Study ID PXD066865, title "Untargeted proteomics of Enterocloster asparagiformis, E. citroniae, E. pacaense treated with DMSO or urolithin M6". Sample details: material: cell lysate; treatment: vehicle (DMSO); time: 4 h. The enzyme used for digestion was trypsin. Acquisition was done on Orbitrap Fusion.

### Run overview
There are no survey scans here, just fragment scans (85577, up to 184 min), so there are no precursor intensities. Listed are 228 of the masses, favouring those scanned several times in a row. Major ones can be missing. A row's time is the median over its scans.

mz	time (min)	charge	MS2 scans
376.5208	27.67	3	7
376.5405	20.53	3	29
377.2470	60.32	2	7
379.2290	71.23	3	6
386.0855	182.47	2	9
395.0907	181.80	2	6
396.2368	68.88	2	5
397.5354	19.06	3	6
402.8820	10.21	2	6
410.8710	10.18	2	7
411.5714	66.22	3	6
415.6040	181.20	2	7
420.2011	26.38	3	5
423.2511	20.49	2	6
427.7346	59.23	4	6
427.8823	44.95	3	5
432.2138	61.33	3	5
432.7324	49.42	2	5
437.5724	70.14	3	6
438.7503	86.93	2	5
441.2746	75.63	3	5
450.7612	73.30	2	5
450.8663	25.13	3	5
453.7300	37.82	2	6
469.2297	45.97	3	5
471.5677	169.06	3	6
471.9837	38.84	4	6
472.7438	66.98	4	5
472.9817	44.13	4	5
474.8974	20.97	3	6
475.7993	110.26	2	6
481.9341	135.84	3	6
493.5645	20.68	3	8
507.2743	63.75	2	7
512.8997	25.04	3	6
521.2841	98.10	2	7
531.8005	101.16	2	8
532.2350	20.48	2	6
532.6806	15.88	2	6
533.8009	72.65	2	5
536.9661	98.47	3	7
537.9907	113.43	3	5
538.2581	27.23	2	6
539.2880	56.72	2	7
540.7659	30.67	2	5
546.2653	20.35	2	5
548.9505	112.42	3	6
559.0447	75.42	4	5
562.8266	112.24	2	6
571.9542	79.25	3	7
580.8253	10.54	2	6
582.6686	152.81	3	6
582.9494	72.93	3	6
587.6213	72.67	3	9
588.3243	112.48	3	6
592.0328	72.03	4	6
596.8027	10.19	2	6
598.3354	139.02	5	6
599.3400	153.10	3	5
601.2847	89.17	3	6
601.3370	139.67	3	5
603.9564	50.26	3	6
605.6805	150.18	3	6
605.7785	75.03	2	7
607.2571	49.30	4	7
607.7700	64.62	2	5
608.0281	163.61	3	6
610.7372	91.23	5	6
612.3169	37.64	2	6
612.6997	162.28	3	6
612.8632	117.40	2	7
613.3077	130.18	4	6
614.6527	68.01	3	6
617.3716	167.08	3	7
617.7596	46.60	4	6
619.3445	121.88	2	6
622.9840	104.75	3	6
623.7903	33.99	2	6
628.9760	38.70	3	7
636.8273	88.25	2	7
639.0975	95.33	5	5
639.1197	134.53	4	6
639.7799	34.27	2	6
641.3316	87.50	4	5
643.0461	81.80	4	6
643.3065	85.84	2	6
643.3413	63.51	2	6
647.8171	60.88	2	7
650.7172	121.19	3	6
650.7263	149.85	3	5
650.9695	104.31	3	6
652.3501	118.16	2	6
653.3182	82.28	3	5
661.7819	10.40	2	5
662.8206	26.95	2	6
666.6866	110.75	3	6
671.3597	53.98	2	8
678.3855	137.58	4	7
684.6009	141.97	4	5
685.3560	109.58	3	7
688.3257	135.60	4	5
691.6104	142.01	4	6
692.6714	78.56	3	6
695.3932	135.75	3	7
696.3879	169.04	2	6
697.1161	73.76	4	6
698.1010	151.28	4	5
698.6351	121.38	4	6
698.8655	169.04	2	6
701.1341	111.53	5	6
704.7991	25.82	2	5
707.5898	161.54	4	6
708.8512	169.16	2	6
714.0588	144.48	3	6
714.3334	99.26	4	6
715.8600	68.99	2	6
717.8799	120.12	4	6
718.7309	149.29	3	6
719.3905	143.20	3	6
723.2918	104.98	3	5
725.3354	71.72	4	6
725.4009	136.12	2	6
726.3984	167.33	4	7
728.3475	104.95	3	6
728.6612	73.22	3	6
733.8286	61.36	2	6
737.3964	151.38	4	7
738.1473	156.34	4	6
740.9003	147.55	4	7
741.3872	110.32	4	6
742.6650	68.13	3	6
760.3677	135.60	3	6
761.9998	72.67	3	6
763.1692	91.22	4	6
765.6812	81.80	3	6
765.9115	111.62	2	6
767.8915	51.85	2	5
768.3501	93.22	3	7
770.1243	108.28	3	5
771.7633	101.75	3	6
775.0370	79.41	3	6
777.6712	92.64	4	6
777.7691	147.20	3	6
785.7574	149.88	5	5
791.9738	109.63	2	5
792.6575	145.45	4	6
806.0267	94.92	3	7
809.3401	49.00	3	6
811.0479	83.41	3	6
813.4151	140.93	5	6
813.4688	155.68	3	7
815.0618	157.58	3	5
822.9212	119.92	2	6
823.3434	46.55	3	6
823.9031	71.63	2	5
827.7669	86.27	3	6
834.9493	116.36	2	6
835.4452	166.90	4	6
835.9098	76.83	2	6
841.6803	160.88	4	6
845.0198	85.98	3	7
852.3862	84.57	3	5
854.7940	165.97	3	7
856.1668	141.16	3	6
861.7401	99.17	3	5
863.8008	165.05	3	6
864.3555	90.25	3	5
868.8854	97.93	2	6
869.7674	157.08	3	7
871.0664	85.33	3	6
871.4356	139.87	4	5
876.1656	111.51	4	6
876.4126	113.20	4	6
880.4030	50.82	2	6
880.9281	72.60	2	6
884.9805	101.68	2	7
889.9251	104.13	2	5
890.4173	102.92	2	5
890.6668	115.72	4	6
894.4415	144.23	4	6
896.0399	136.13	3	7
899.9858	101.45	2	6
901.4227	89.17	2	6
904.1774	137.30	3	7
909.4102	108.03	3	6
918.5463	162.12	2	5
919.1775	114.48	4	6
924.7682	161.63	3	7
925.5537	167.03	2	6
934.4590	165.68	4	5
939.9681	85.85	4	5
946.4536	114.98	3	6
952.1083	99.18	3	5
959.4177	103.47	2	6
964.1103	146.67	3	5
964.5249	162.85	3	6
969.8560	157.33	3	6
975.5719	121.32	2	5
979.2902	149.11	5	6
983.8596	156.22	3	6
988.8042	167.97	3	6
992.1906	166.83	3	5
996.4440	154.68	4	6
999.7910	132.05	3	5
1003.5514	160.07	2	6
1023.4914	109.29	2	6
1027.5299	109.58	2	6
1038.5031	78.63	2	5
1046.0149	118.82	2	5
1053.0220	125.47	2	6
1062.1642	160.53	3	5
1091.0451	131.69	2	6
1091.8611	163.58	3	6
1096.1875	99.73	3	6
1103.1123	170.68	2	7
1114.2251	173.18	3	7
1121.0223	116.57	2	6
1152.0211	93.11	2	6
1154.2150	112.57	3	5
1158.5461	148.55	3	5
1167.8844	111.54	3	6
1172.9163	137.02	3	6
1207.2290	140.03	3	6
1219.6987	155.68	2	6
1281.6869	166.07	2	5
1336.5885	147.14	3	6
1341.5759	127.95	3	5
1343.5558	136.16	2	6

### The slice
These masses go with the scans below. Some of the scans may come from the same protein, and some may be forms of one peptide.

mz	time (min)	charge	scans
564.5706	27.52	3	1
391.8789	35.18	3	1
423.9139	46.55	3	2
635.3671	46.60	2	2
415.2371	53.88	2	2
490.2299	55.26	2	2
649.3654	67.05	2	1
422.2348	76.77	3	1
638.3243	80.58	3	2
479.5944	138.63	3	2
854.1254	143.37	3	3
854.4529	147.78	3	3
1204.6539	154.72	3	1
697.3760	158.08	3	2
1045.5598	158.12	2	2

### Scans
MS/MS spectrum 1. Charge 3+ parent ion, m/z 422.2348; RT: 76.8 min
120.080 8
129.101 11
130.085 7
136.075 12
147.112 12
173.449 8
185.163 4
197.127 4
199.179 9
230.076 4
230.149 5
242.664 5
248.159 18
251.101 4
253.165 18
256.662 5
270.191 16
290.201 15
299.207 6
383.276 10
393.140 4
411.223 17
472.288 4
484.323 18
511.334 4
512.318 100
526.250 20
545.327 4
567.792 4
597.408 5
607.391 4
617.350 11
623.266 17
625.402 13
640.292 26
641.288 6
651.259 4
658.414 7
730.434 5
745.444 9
Proposed sequence: LRLEINDYTK
Probability correct: 99%
Alternative assignments: none in contention
Ions assigned:
- y1, 147.11
- y2, 248.16
- y3, 411.22
- y4, 526.25
- y5, 640.29
- b2, 270.19
- b3, 383.28
- b4, 512.32
- b4 2+, 256.66
- b5, 625.40
- y1-H2O, 129.10
- y1-NH3, 130.09
- y2-H2O, 230.15
- y5-NH3, 623.27
- y9-NH3 2+, 567.79
- b2-NH3, 253.17
- b5-H2O, 607.39
- a4, 484.32
- a5, 597.41
- internal-ND, 230.08
- internal-NDY, 393.14
- immonium Y, 136.08

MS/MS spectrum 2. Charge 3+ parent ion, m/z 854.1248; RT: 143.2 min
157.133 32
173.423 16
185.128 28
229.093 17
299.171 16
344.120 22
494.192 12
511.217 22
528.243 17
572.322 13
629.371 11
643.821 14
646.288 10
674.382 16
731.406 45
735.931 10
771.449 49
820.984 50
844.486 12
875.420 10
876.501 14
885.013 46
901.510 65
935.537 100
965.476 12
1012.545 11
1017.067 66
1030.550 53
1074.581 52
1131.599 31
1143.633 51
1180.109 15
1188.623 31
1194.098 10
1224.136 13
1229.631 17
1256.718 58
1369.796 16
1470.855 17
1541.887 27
Proposed sequence: LANNDYTQVATIILEGLGGKENVK
Probability correct: 99%
Alternative assignments: none in contention
Ions assigned:
- y6, 674.38
- y7, 731.41
- y8, 844.49
- y9, 901.51
- y10, 1030.55
- y11, 1143.63
- y11 2+, 572.32
- y12, 1256.72
- y13, 1369.80
- y14, 1470.86
- y14 2+, 735.93
- y15, 1541.89
- y15 2+, 771.45
- y16 2+, 820.98
- y17 2+, 885.01
- y18 2+, 935.54
- y19 2+, 1017.07
- y20 2+, 1074.58
- y21 2+, 1131.60
- y22 2+, 1188.62
- y23 2+, 1224.14
- b2, 185.13
- b3, 299.17
- b5, 528.24
- y10-H2O, 1012.55
- y17-NH3 2+, 876.50
- y22-NH3 2+, 1180.11
- b5-NH3, 511.22
- a2, 157.13
- internal-NN, 229.09
- internal-NND, 344.12

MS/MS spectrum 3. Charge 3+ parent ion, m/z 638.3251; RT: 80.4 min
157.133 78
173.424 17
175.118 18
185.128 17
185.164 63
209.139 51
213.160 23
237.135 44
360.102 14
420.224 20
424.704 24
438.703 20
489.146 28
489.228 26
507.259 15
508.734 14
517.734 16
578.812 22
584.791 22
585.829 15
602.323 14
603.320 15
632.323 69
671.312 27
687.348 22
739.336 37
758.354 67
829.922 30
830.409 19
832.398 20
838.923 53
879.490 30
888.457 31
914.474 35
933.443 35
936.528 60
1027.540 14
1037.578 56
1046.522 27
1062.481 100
Proposed sequence: HVDTTNAHTGPIFLAYR
Probability correct: 90%
Alternative assignments: none in contention
Ions assigned:
- y1, 175.12
- y8, 936.53
- y9, 1037.58
- y15 2+, 838.92
- y16 2+, 888.46
- b2, 237.14
- b7, 739.34
- b8 2+, 438.70
- b9 2+, 489.23
- b10 2+, 517.73
- y10-H2O 2+, 578.81
- y15-H2O 2+, 829.92
- y15-NH3 2+, 830.41
- b10-H2O 2+, 508.73
- a2, 209.14
- precursor-H2O 3+, 632.32
- internal-LA-CO, 157.13
- internal-LA, 185.13

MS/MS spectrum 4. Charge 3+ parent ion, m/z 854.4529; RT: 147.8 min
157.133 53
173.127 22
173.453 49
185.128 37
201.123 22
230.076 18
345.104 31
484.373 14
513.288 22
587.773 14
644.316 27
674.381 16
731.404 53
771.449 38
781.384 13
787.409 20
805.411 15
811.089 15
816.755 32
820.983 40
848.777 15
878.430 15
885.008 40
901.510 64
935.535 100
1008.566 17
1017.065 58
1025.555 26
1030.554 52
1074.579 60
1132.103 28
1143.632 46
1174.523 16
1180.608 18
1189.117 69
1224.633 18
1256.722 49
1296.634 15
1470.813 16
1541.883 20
Against scan 2, this peptide measures about 0.98 Da heavier. The peaks in common include that scan's y12, y15, y15 2+, y16 2+, y17 2+, y18 2+, y19 2+ and y20 2+. Moved by the same mass, divided by the ion's charge: scan 2's y21 2+ to 1132.10, y22 2+ to 1189.12, y23 2+ to 1224.63.
Proposed sequence: LANN[+0.9840]DYTQVATIILEGLGGKENVK
Probability correct: 65%
Alternative assignments: LAN[+0.9840]NDYTQVATIILEGLGGKENVK (30%)
These differ only in where the modification sits.
Ions assigned (top candidate):
- y6, 674.38
- y7, 731.40
- y9, 901.51
- y10, 1030.55
- y11, 1143.63
- y12, 1256.72
- y15, 1541.88
- y15 2+, 771.45
- y16 2+, 820.98
- y17 2+, 885.01
- y18 2+, 935.54
- y19 2+, 1017.07
- y20 2+, 1074.58
- y21 2+, 1132.10
- y22 2+, 1189.12
- y23 2+, 1224.63
- y23 3+, 816.76
- b2, 185.13
- y22-NH3 2+, 1180.61
- a2, 157.13
- precursor-NH3 3+, 848.78
- internal-NN[+0.9840], 230.08
- internal-NN[+0.9840]D, 345.10

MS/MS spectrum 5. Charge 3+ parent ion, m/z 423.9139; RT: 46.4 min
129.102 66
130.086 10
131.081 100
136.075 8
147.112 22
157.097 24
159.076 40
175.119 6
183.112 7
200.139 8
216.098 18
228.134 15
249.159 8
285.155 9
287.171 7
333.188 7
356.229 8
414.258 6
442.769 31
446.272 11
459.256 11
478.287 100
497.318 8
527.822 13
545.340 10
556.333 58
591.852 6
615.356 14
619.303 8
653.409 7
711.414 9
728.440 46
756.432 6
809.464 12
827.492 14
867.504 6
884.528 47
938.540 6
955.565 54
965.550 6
Proposed sequence: SAGVAGVIRPSQK
Probability correct: 99%
Alternative assignments: none in contention
Ions assigned:
- y1, 147.11
- y4, 459.26
- y5, 615.36
- y6, 728.44
- y7 2+, 414.26
- y8, 884.53
- y8 2+, 442.77
- y9, 955.57
- y9 2+, 478.29
- y10 2+, 527.82
- y11 2+, 556.33
- y12 2+, 591.85
- b2, 159.08
- b3, 216.10
- y1-H2O, 129.10
- y1-NH3, 130.09
- y6-NH3, 711.41
- y8-NH3, 867.50
- y9-NH3, 938.54
- a2, 131.08
- internal-GV, 157.10
- internal-AGV, 228.13
- internal-GVAG, 285.16

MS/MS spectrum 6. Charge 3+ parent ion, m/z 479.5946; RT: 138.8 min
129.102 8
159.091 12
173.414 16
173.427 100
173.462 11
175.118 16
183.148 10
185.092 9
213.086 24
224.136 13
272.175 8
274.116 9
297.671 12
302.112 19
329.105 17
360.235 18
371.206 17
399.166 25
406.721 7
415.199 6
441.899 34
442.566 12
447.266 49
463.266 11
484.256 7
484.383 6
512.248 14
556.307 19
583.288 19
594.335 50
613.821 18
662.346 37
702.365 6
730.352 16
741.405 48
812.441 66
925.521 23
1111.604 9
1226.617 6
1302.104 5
Proposed sequence: LPDWLAFFSGKR
Probability correct: 99%
Alternative assignments: none in contention
Ions assigned:
- y1, 175.12
- y3, 360.24
- y4, 447.27
- y4 2+, 224.14
- y5, 594.34
- y5 2+, 297.67
- y6, 741.41
- y6 2+, 371.21
- y7, 812.44
- y7 2+, 406.72
- y8, 925.52
- y8 2+, 463.27
- y9, 1111.60
- y9 2+, 556.31
- y10, 1226.62
- y10 2+, 613.82
- y11 2+, 662.35
- y11 3+, 441.90
- b4, 512.25
- a2, 183.15
- a4, 484.26
- internal-PD-CO, 185.09
- internal-PD, 213.09
- internal-DW-CO, 274.12
- internal-DW, 302.11
- internal-PDW, 399.17
- internal-DWL, 415.20
- internal-PDWLA, 583.29
- internal-PDWLAF, 730.35
- immonium W, 159.09

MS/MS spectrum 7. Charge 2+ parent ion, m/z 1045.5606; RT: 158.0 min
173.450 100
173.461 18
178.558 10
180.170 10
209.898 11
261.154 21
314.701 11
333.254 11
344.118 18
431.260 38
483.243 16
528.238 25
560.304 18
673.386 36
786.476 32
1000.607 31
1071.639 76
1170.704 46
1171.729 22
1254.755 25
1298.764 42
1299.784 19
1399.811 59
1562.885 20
Compared with scan 2, the neutral mass is about 470.25 Da lighter. Shared peaks include scan 2's b5. Moved by the same mass: scan 2's y7 to 261.15 (y3 here), y9 to 431.26 (y5 here), y10 to 560.30 (y6 here), y11 to 673.39 (y7 here), y12 to 786.48 (y8 here).
Proposed sequence: LANNDYTQVATIILEGLGGK
Probability correct: 99%
Alternative assignments: none in contention
Ions assigned:
- y3, 261.15
- y5, 431.26
- y6, 560.30
- y7, 673.39
- y8, 786.48
- y10, 1000.61
- y11, 1071.64
- y12, 1170.70
- y13, 1298.76
- y14, 1399.81
- y15, 1562.89
- b5, 528.24
- internal-NND, 344.12

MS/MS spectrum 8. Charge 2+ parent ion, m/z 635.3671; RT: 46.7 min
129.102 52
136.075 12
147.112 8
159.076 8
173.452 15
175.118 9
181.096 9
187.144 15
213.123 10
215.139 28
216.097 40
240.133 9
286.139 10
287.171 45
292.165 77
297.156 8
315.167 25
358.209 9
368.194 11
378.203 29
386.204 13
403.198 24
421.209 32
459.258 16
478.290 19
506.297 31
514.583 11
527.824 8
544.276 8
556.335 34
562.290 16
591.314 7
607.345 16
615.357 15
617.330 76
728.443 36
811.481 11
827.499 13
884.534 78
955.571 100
The same neutral mass as scan 5, in a different charge state and at about the same time. Shared peaks include scan 5's y4, y5, y6, y8, y9, y9 2+, y10 2+ and y11 2+.
Proposed sequence: SAGVAGVIRPSQK
Probability correct: 99%
Alternative assignments: none in contention
Ions assigned:
- y1, 147.11
- y4, 459.26
- y5, 615.36
- y6, 728.44
- y8, 884.53
- y9, 955.57
- y9 2+, 478.29
- y10 2+, 527.82
- y11 2+, 556.34
- b2, 159.08
- b3, 216.10
- b4, 315.17
- b5, 386.20
- b9, 811.48
- y1-H2O, 129.10
- b4-H2O, 297.16
- b5-H2O, 368.19
- a4, 287.17
- a5, 358.21

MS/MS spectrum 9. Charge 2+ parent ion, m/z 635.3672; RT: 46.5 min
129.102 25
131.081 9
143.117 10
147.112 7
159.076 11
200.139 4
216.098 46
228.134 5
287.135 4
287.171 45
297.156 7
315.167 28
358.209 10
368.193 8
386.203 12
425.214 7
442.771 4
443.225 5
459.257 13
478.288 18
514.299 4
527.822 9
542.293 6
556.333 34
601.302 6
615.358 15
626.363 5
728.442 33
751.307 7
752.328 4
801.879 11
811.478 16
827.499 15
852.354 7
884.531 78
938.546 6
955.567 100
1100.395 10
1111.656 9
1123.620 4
The same neutral mass as scan 5, at another charge and at about the same time. Shared peaks include that scan's y5, y6, y8, y8 2+, y9, y9 2+, y10 2+ and y11 2+.
Proposed sequence: SAGVAGVIRPSQK
Probability correct: 99%
Alternative assignments: none in contention
Ions assigned:
- y1, 147.11
- y4, 459.26
- y5, 615.36
- y6, 728.44
- y8, 884.53
- y8 2+, 442.77
- y9, 955.57
- y9 2+, 478.29
- y10 2+, 527.82
- y11, 1111.66
- y11 2+, 556.33
- b2, 159.08
- b3, 216.10
- b4, 315.17
- b5, 386.20
- b6, 443.23
- b7, 542.29
- b9, 811.48
- b12, 1123.62
- y1-H2O, 129.10
- y9-NH3, 938.55
- b4-H2O, 297.16
- b5-H2O, 368.19
- b6-H2O, 425.21
- a2, 131.08
- a4, 287.17
- a5, 358.21
- a7, 514.30
- precursor-H2O 2+, 626.36
- internal-AGV, 228.13

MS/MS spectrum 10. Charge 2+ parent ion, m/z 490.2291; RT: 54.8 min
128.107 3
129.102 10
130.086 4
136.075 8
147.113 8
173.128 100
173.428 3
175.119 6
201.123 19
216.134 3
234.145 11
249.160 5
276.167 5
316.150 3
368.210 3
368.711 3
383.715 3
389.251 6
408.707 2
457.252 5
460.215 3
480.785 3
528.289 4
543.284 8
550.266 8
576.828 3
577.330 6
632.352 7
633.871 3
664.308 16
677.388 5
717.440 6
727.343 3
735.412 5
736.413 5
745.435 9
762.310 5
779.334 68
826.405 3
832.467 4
Proposed sequence: SIDNC[+58.0055]ITR
Probability correct: 90%
Alternative assignments: none in contention
Ions assigned:
- y1, 175.12
- y2, 276.17
- y3, 389.25
- y4, 550.27
- y5, 664.31
- y6, 779.33
- b2, 201.12
- b3, 316.15
- y6-NH3, 762.31
- a2, 173.13

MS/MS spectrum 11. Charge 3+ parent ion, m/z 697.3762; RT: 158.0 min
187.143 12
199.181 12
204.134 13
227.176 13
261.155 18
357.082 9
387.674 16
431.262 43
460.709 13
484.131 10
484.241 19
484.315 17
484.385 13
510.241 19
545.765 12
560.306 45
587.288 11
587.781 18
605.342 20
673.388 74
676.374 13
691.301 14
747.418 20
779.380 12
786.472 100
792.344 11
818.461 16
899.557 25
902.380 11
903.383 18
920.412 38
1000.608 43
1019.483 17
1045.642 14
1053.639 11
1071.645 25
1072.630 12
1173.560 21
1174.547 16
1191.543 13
The same neutral mass as scan 7, at another charge and at about the same time. The peaks in common include scan 7's y3, y5, y6, y7, y8, y10 and y11.
Proposed sequence: LANNDYTQVATIILEGLGGK
Probability correct: 99%
Alternative assignments: none in contention
Ions assigned:
- y2, 204.13
- y3, 261.16
- y5, 431.26
- y6, 560.31
- y7, 673.39
- y8, 786.47
- y9, 899.56
- y10, 1000.61
- y11, 1071.65
- b6, 691.30
- b7, 792.34
- b8, 920.41
- b9, 1019.48
- y11-H2O, 1053.64
- b5-H2O, 510.24
- b8-NH3, 903.38
- b11-H2O, 1173.56
- b11-NH3, 1174.55
Further peaks fit a co-eluting peptide: IIGPNAAVVPLIIAAAPYIGR, 3+, precursor 697.09. Ions: b2 227.18, y5 605.34, y6 676.37, y7 747.42, b11 1045.64

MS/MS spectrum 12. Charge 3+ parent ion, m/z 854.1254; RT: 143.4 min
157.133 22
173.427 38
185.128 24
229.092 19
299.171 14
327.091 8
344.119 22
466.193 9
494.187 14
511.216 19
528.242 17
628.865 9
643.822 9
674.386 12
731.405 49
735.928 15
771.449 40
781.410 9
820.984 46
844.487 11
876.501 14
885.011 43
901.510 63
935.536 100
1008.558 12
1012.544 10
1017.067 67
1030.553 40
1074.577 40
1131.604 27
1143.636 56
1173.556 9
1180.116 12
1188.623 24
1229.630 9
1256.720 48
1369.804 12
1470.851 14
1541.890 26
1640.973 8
Same precursor as scan 2 and at about the same time. Recurring here: that scan's y15 2+, y16 2+, y17 2+, y18 2+, y19 2+, y20 2+, y21 2+ and y22 2+.
Proposed sequence: LANNDYTQVATIILEGLGGKENVK
Probability correct: 99%
Alternative assignments: none in contention
Ions assigned:
- y6, 674.39
- y7, 731.41
- y8, 844.49
- y9, 901.51
- y10, 1030.55
- y11, 1143.64
- y12, 1256.72
- y12 2+, 628.87
- y13, 1369.80
- y14, 1470.85
- y14 2+, 735.93
- y15, 1541.89
- y15 2+, 771.45
- y16 2+, 820.98
- y17 2+, 885.01
- y18 2+, 935.54
- y19 2+, 1017.07
- y20 2+, 1074.58
- y21 2+, 1131.60
- y22 2+, 1188.62
- b2, 185.13
- b3, 299.17
- b5, 528.24
- y10-H2O, 1012.54
- y17-NH3 2+, 876.50
- y19-NH3 2+, 1008.56
- y22-NH3 2+, 1180.12
- b5-NH3, 511.22
- b11-H2O, 1173.56
- a2, 157.13
- internal-NN, 229.09
- internal-NND, 344.12
- internal-NDYT, 494.19

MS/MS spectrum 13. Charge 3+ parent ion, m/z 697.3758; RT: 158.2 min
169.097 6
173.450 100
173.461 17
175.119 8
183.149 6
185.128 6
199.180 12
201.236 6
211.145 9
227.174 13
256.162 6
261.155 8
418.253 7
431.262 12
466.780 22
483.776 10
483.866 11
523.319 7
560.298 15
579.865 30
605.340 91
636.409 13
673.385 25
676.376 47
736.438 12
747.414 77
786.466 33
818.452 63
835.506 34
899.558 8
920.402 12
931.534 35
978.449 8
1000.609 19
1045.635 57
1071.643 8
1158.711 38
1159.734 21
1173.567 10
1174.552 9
Same neutral mass as scan 7, in a different charge state and at about the same time. The peaks in common include that scan's y3, y5, y6, y7, y8, y10 and y11.
Proposed sequence: LANNDYTQVATIILEGLGGK
Probability correct: 99%
Alternative assignments: none in contention
Ions assigned:
- y3, 261.16
- y5, 431.26
- y6, 560.30
- y7, 673.39
- y8, 786.47
- y9, 899.56
- y10, 1000.61
- y11, 1071.64
- b2, 185.13
- b8, 920.40
- b11-H2O, 1173.57
- b11-NH3, 1174.55
Further peaks fit a co-eluting peptide: IIGPNAAVVPLIIAAAPYIGR, 3+, precursor 697.09. Ions: y1 175.12, b2 227.17, y5 605.34, y6 676.38, b8 736.44, y7 747.41, y8 818.45, y9 931.53, b11 1045.64

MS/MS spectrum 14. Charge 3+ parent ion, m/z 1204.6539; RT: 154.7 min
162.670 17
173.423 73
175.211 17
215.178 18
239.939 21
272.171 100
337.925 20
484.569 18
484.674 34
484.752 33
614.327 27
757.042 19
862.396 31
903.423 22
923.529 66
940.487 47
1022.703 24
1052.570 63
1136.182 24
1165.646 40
Proposed sequence: VRPQGLSSDPVEGLDVSILQNQLLEPVLGIGDPR picked at isotope +1
Probability correct: 60%
Alternative assignments: none in contention
Ions assigned:
- y2, 272.17
- y6, 614.33
- y9, 923.53
- y10, 1052.57
- y11, 1165.65
- b9, 940.49

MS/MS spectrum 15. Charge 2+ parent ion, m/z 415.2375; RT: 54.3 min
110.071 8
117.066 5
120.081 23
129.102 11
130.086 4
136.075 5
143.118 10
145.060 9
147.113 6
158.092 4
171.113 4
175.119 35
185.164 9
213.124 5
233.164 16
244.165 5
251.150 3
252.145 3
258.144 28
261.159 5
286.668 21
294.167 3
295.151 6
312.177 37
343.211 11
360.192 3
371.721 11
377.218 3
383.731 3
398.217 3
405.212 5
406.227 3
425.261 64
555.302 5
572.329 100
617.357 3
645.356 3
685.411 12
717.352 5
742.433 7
Proposed sequence: SGLFIHR
Probability correct: 99%
Alternative assignments: none in contention
Ions assigned:
- y1, 175.12
- y2, 312.18
- y3, 425.26
- y4, 572.33
- y4 2+, 286.67
- y5, 685.41
- y5 2+, 343.21
- y6, 742.43
- y6 2+, 371.72
- b2, 145.06
- b3, 258.14
- b4, 405.21
- y1-NH3, 158.09
- y2-H2O, 294.17
- y2-NH3, 295.15
- y4-NH3, 555.30
- a2, 117.07
- a4, 377.22
- precursor-H2O 2+, 406.23
- internal-GL-CO, 143.12
- internal-GL, 171.11
- internal-LF-CO, 233.16
- internal-IH, 251.15
- internal-LF, 261.16
- internal-FIH, 398.22
- immonium H, 110.07
- immonium F, 120.08

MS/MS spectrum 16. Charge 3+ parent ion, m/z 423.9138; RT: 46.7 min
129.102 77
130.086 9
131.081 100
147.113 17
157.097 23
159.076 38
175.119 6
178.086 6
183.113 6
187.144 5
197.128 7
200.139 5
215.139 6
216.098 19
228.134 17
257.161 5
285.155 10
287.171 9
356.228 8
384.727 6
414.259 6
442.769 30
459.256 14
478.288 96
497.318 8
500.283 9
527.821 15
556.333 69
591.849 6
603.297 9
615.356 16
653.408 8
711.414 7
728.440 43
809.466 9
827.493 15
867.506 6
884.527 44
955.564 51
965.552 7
The same neutral mass as scan 8, at another charge and at about the same time. Recurring here: scan 8's y4, y5, y6, y8, y9, y9 2+, y10 2+ and y11 2+.
Proposed sequence: SAGVAGVIRPSQK
Probability correct: 99%
Alternative assignments: none in contention
Ions assigned:
- y1, 147.11
- y4, 459.26
- y5, 615.36
- y6, 728.44
- y7 2+, 414.26
- y8, 884.53
- y8 2+, 442.77
- y9, 955.56
- y9 2+, 478.29
- y10 2+, 527.82
- y11 2+, 556.33
- y12 2+, 591.85
- b2, 159.08
- b3, 216.10
- y1-H2O, 129.10
- y1-NH3, 130.09
- y2-H2O, 257.16
- y6-NH3, 711.41
- y8-NH3, 867.51
- a2, 131.08
- internal-GV, 157.10
- internal-AGV, 228.13
- internal-GVAG, 285.16

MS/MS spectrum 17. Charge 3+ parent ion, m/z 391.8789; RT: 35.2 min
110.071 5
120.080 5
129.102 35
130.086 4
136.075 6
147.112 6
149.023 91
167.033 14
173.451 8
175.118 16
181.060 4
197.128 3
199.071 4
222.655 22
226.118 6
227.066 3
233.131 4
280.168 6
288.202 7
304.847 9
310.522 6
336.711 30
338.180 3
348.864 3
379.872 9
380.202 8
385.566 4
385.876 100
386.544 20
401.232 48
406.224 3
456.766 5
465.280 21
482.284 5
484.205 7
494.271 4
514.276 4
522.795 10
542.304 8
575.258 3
Proposed sequence: EDKEIDRIR
Probability correct: 99%
Alternative assignments: none in contention
Ions assigned:
- y1, 175.12
- y2, 288.20
- y3 2+, 222.66
- y4 2+, 280.17
- y5 2+, 336.71
- y6 2+, 401.23
- y7 2+, 465.28
- y7 3+, 310.52
- y8 2+, 522.80
- y8 3+, 348.86
- y4-NH3, 542.30
- y7-NH3 2+, 456.77
- y8-NH3 2+, 514.28
- b2-H2O, 227.07
- b4-H2O, 484.21
- precursor-H2O 3+, 385.88

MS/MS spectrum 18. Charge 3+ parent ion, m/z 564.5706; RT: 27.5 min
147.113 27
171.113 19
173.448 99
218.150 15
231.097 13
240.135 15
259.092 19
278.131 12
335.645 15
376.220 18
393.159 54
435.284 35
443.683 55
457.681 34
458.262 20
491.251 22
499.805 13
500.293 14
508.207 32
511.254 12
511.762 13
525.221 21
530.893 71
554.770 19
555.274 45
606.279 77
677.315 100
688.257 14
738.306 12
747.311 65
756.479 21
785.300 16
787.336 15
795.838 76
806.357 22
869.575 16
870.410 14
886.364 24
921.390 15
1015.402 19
Proposed sequence: TPGREDDDEADDSAAK
Probability correct: 99%
Alternative assignments: none in contention
Ions assigned:
- y1, 147.11
- y2, 218.15
- y4, 376.22
- y5, 491.25
- y6, 606.28
- y7, 677.32
- y8, 806.36
- y9, 921.39
- y14 2+, 747.31
- y15 2+, 795.84
- y15 3+, 530.89
- b8, 886.36
- b8 2+, 443.68
- b9, 1015.40
- b9 2+, 508.21
- y14-H2O 2+, 738.31
- y15-NH3 2+, 787.34
- a2, 171.11

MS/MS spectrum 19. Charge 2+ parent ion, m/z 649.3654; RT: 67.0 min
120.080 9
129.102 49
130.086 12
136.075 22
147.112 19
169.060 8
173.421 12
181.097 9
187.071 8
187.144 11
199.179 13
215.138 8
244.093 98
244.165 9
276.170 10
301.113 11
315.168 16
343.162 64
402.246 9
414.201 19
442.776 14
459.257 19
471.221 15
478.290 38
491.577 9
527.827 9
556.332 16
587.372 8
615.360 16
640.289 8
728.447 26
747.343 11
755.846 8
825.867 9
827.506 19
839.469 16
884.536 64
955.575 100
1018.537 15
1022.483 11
Against scan 5, this peptide measures about 28.00 Da heavier. Recurring here: scan 5's y5, y6, y8, y8 2+, y9, y9 2+, y10 2+ and y11 2+. Moved by the same mass: scan 5's b2 to 187.07, b3 to 244.09.
Proposed sequence: [+27.9949]-SAGVAGVIRPSQK
Probability correct: 85%
Alternative assignments: none in contention
Ions assigned:
- y1, 147.11
- y4, 459.26
- y5, 615.36
- y6, 728.45
- y7, 827.51
- y8, 884.54
- y8 2+, 442.78
- y9, 955.58
- y9 2+, 478.29
- y10 2+, 527.83
- y11 2+, 556.33
- b2, 187.07
- b3, 244.09
- b4, 343.16
- b5, 414.20
- b6, 471.22
- b9, 839.47
- y1-H2O, 129.10
- y1-NH3, 130.09
- b2-H2O, 169.06
- a4, 315.17

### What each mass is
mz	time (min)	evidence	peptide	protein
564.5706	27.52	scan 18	TPGREDDDEADDSAAK	nagE
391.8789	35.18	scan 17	EDKEIDRIR	DUF1015 family protein (A0A3E2VJR1)
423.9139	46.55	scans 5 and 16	SAGVAGVIRPSQK	nagE
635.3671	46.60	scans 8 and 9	SAGVAGVIRPSQK	nagE
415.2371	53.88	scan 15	SGLFIHR	DUF1015 family protein (A0A3E2VJR1)
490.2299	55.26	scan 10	SIDNC[+58.0055]ITR	nagE
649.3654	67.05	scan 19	[+27.9949]-SAGVAGVIRPSQK	nagE
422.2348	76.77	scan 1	LRLEINDYTK	nagE
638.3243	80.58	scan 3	HVDTTNAHTGPIFLAYR	DUF1015 family protein (A0A3E2VJR1)
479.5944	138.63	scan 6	LPDWLAFFSGKR	nagE
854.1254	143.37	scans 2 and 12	LANNDYTQVATIILEGLGGKENVK	nagE
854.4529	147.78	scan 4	LANN[+0.9840]DYTQVATIILEGLGGKENVK (site uncertain)	nagE
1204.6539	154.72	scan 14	VRPQGLSSDPVEGLDVSILQNQLLEPVLGIGDPR picked at isotope +1 (uncertain)	DUF1015 family protein (A0A3E2VJR1), if the peptide is right
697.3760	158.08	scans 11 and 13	LANNDYTQVATIILEGLGGK	nagE
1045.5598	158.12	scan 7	LANNDYTQVATIILEGLGGK	nagE

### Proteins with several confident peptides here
- Scans 1, 2, 4, 5, 6, 7, 8, 9, 10, 11, 12, 13, 16, 18 and 19: 7 peptides of PTS system, N-acetylglucosamine-specific IIBC component (nagE, C0D227, [Clostridium] asparagiforme). These scans cover residues 150-161, 392-449 and 457-469 of its 491 residues.
- Scans 3, 15 and 17: 3 peptides of DUF1015 family protein (ABID13_003138, A0A3E2VJR1, Enterocloster citroniae). These scans cover residues 127-152 and 404-410 of its 412 residues. Scan 14 may belong here too.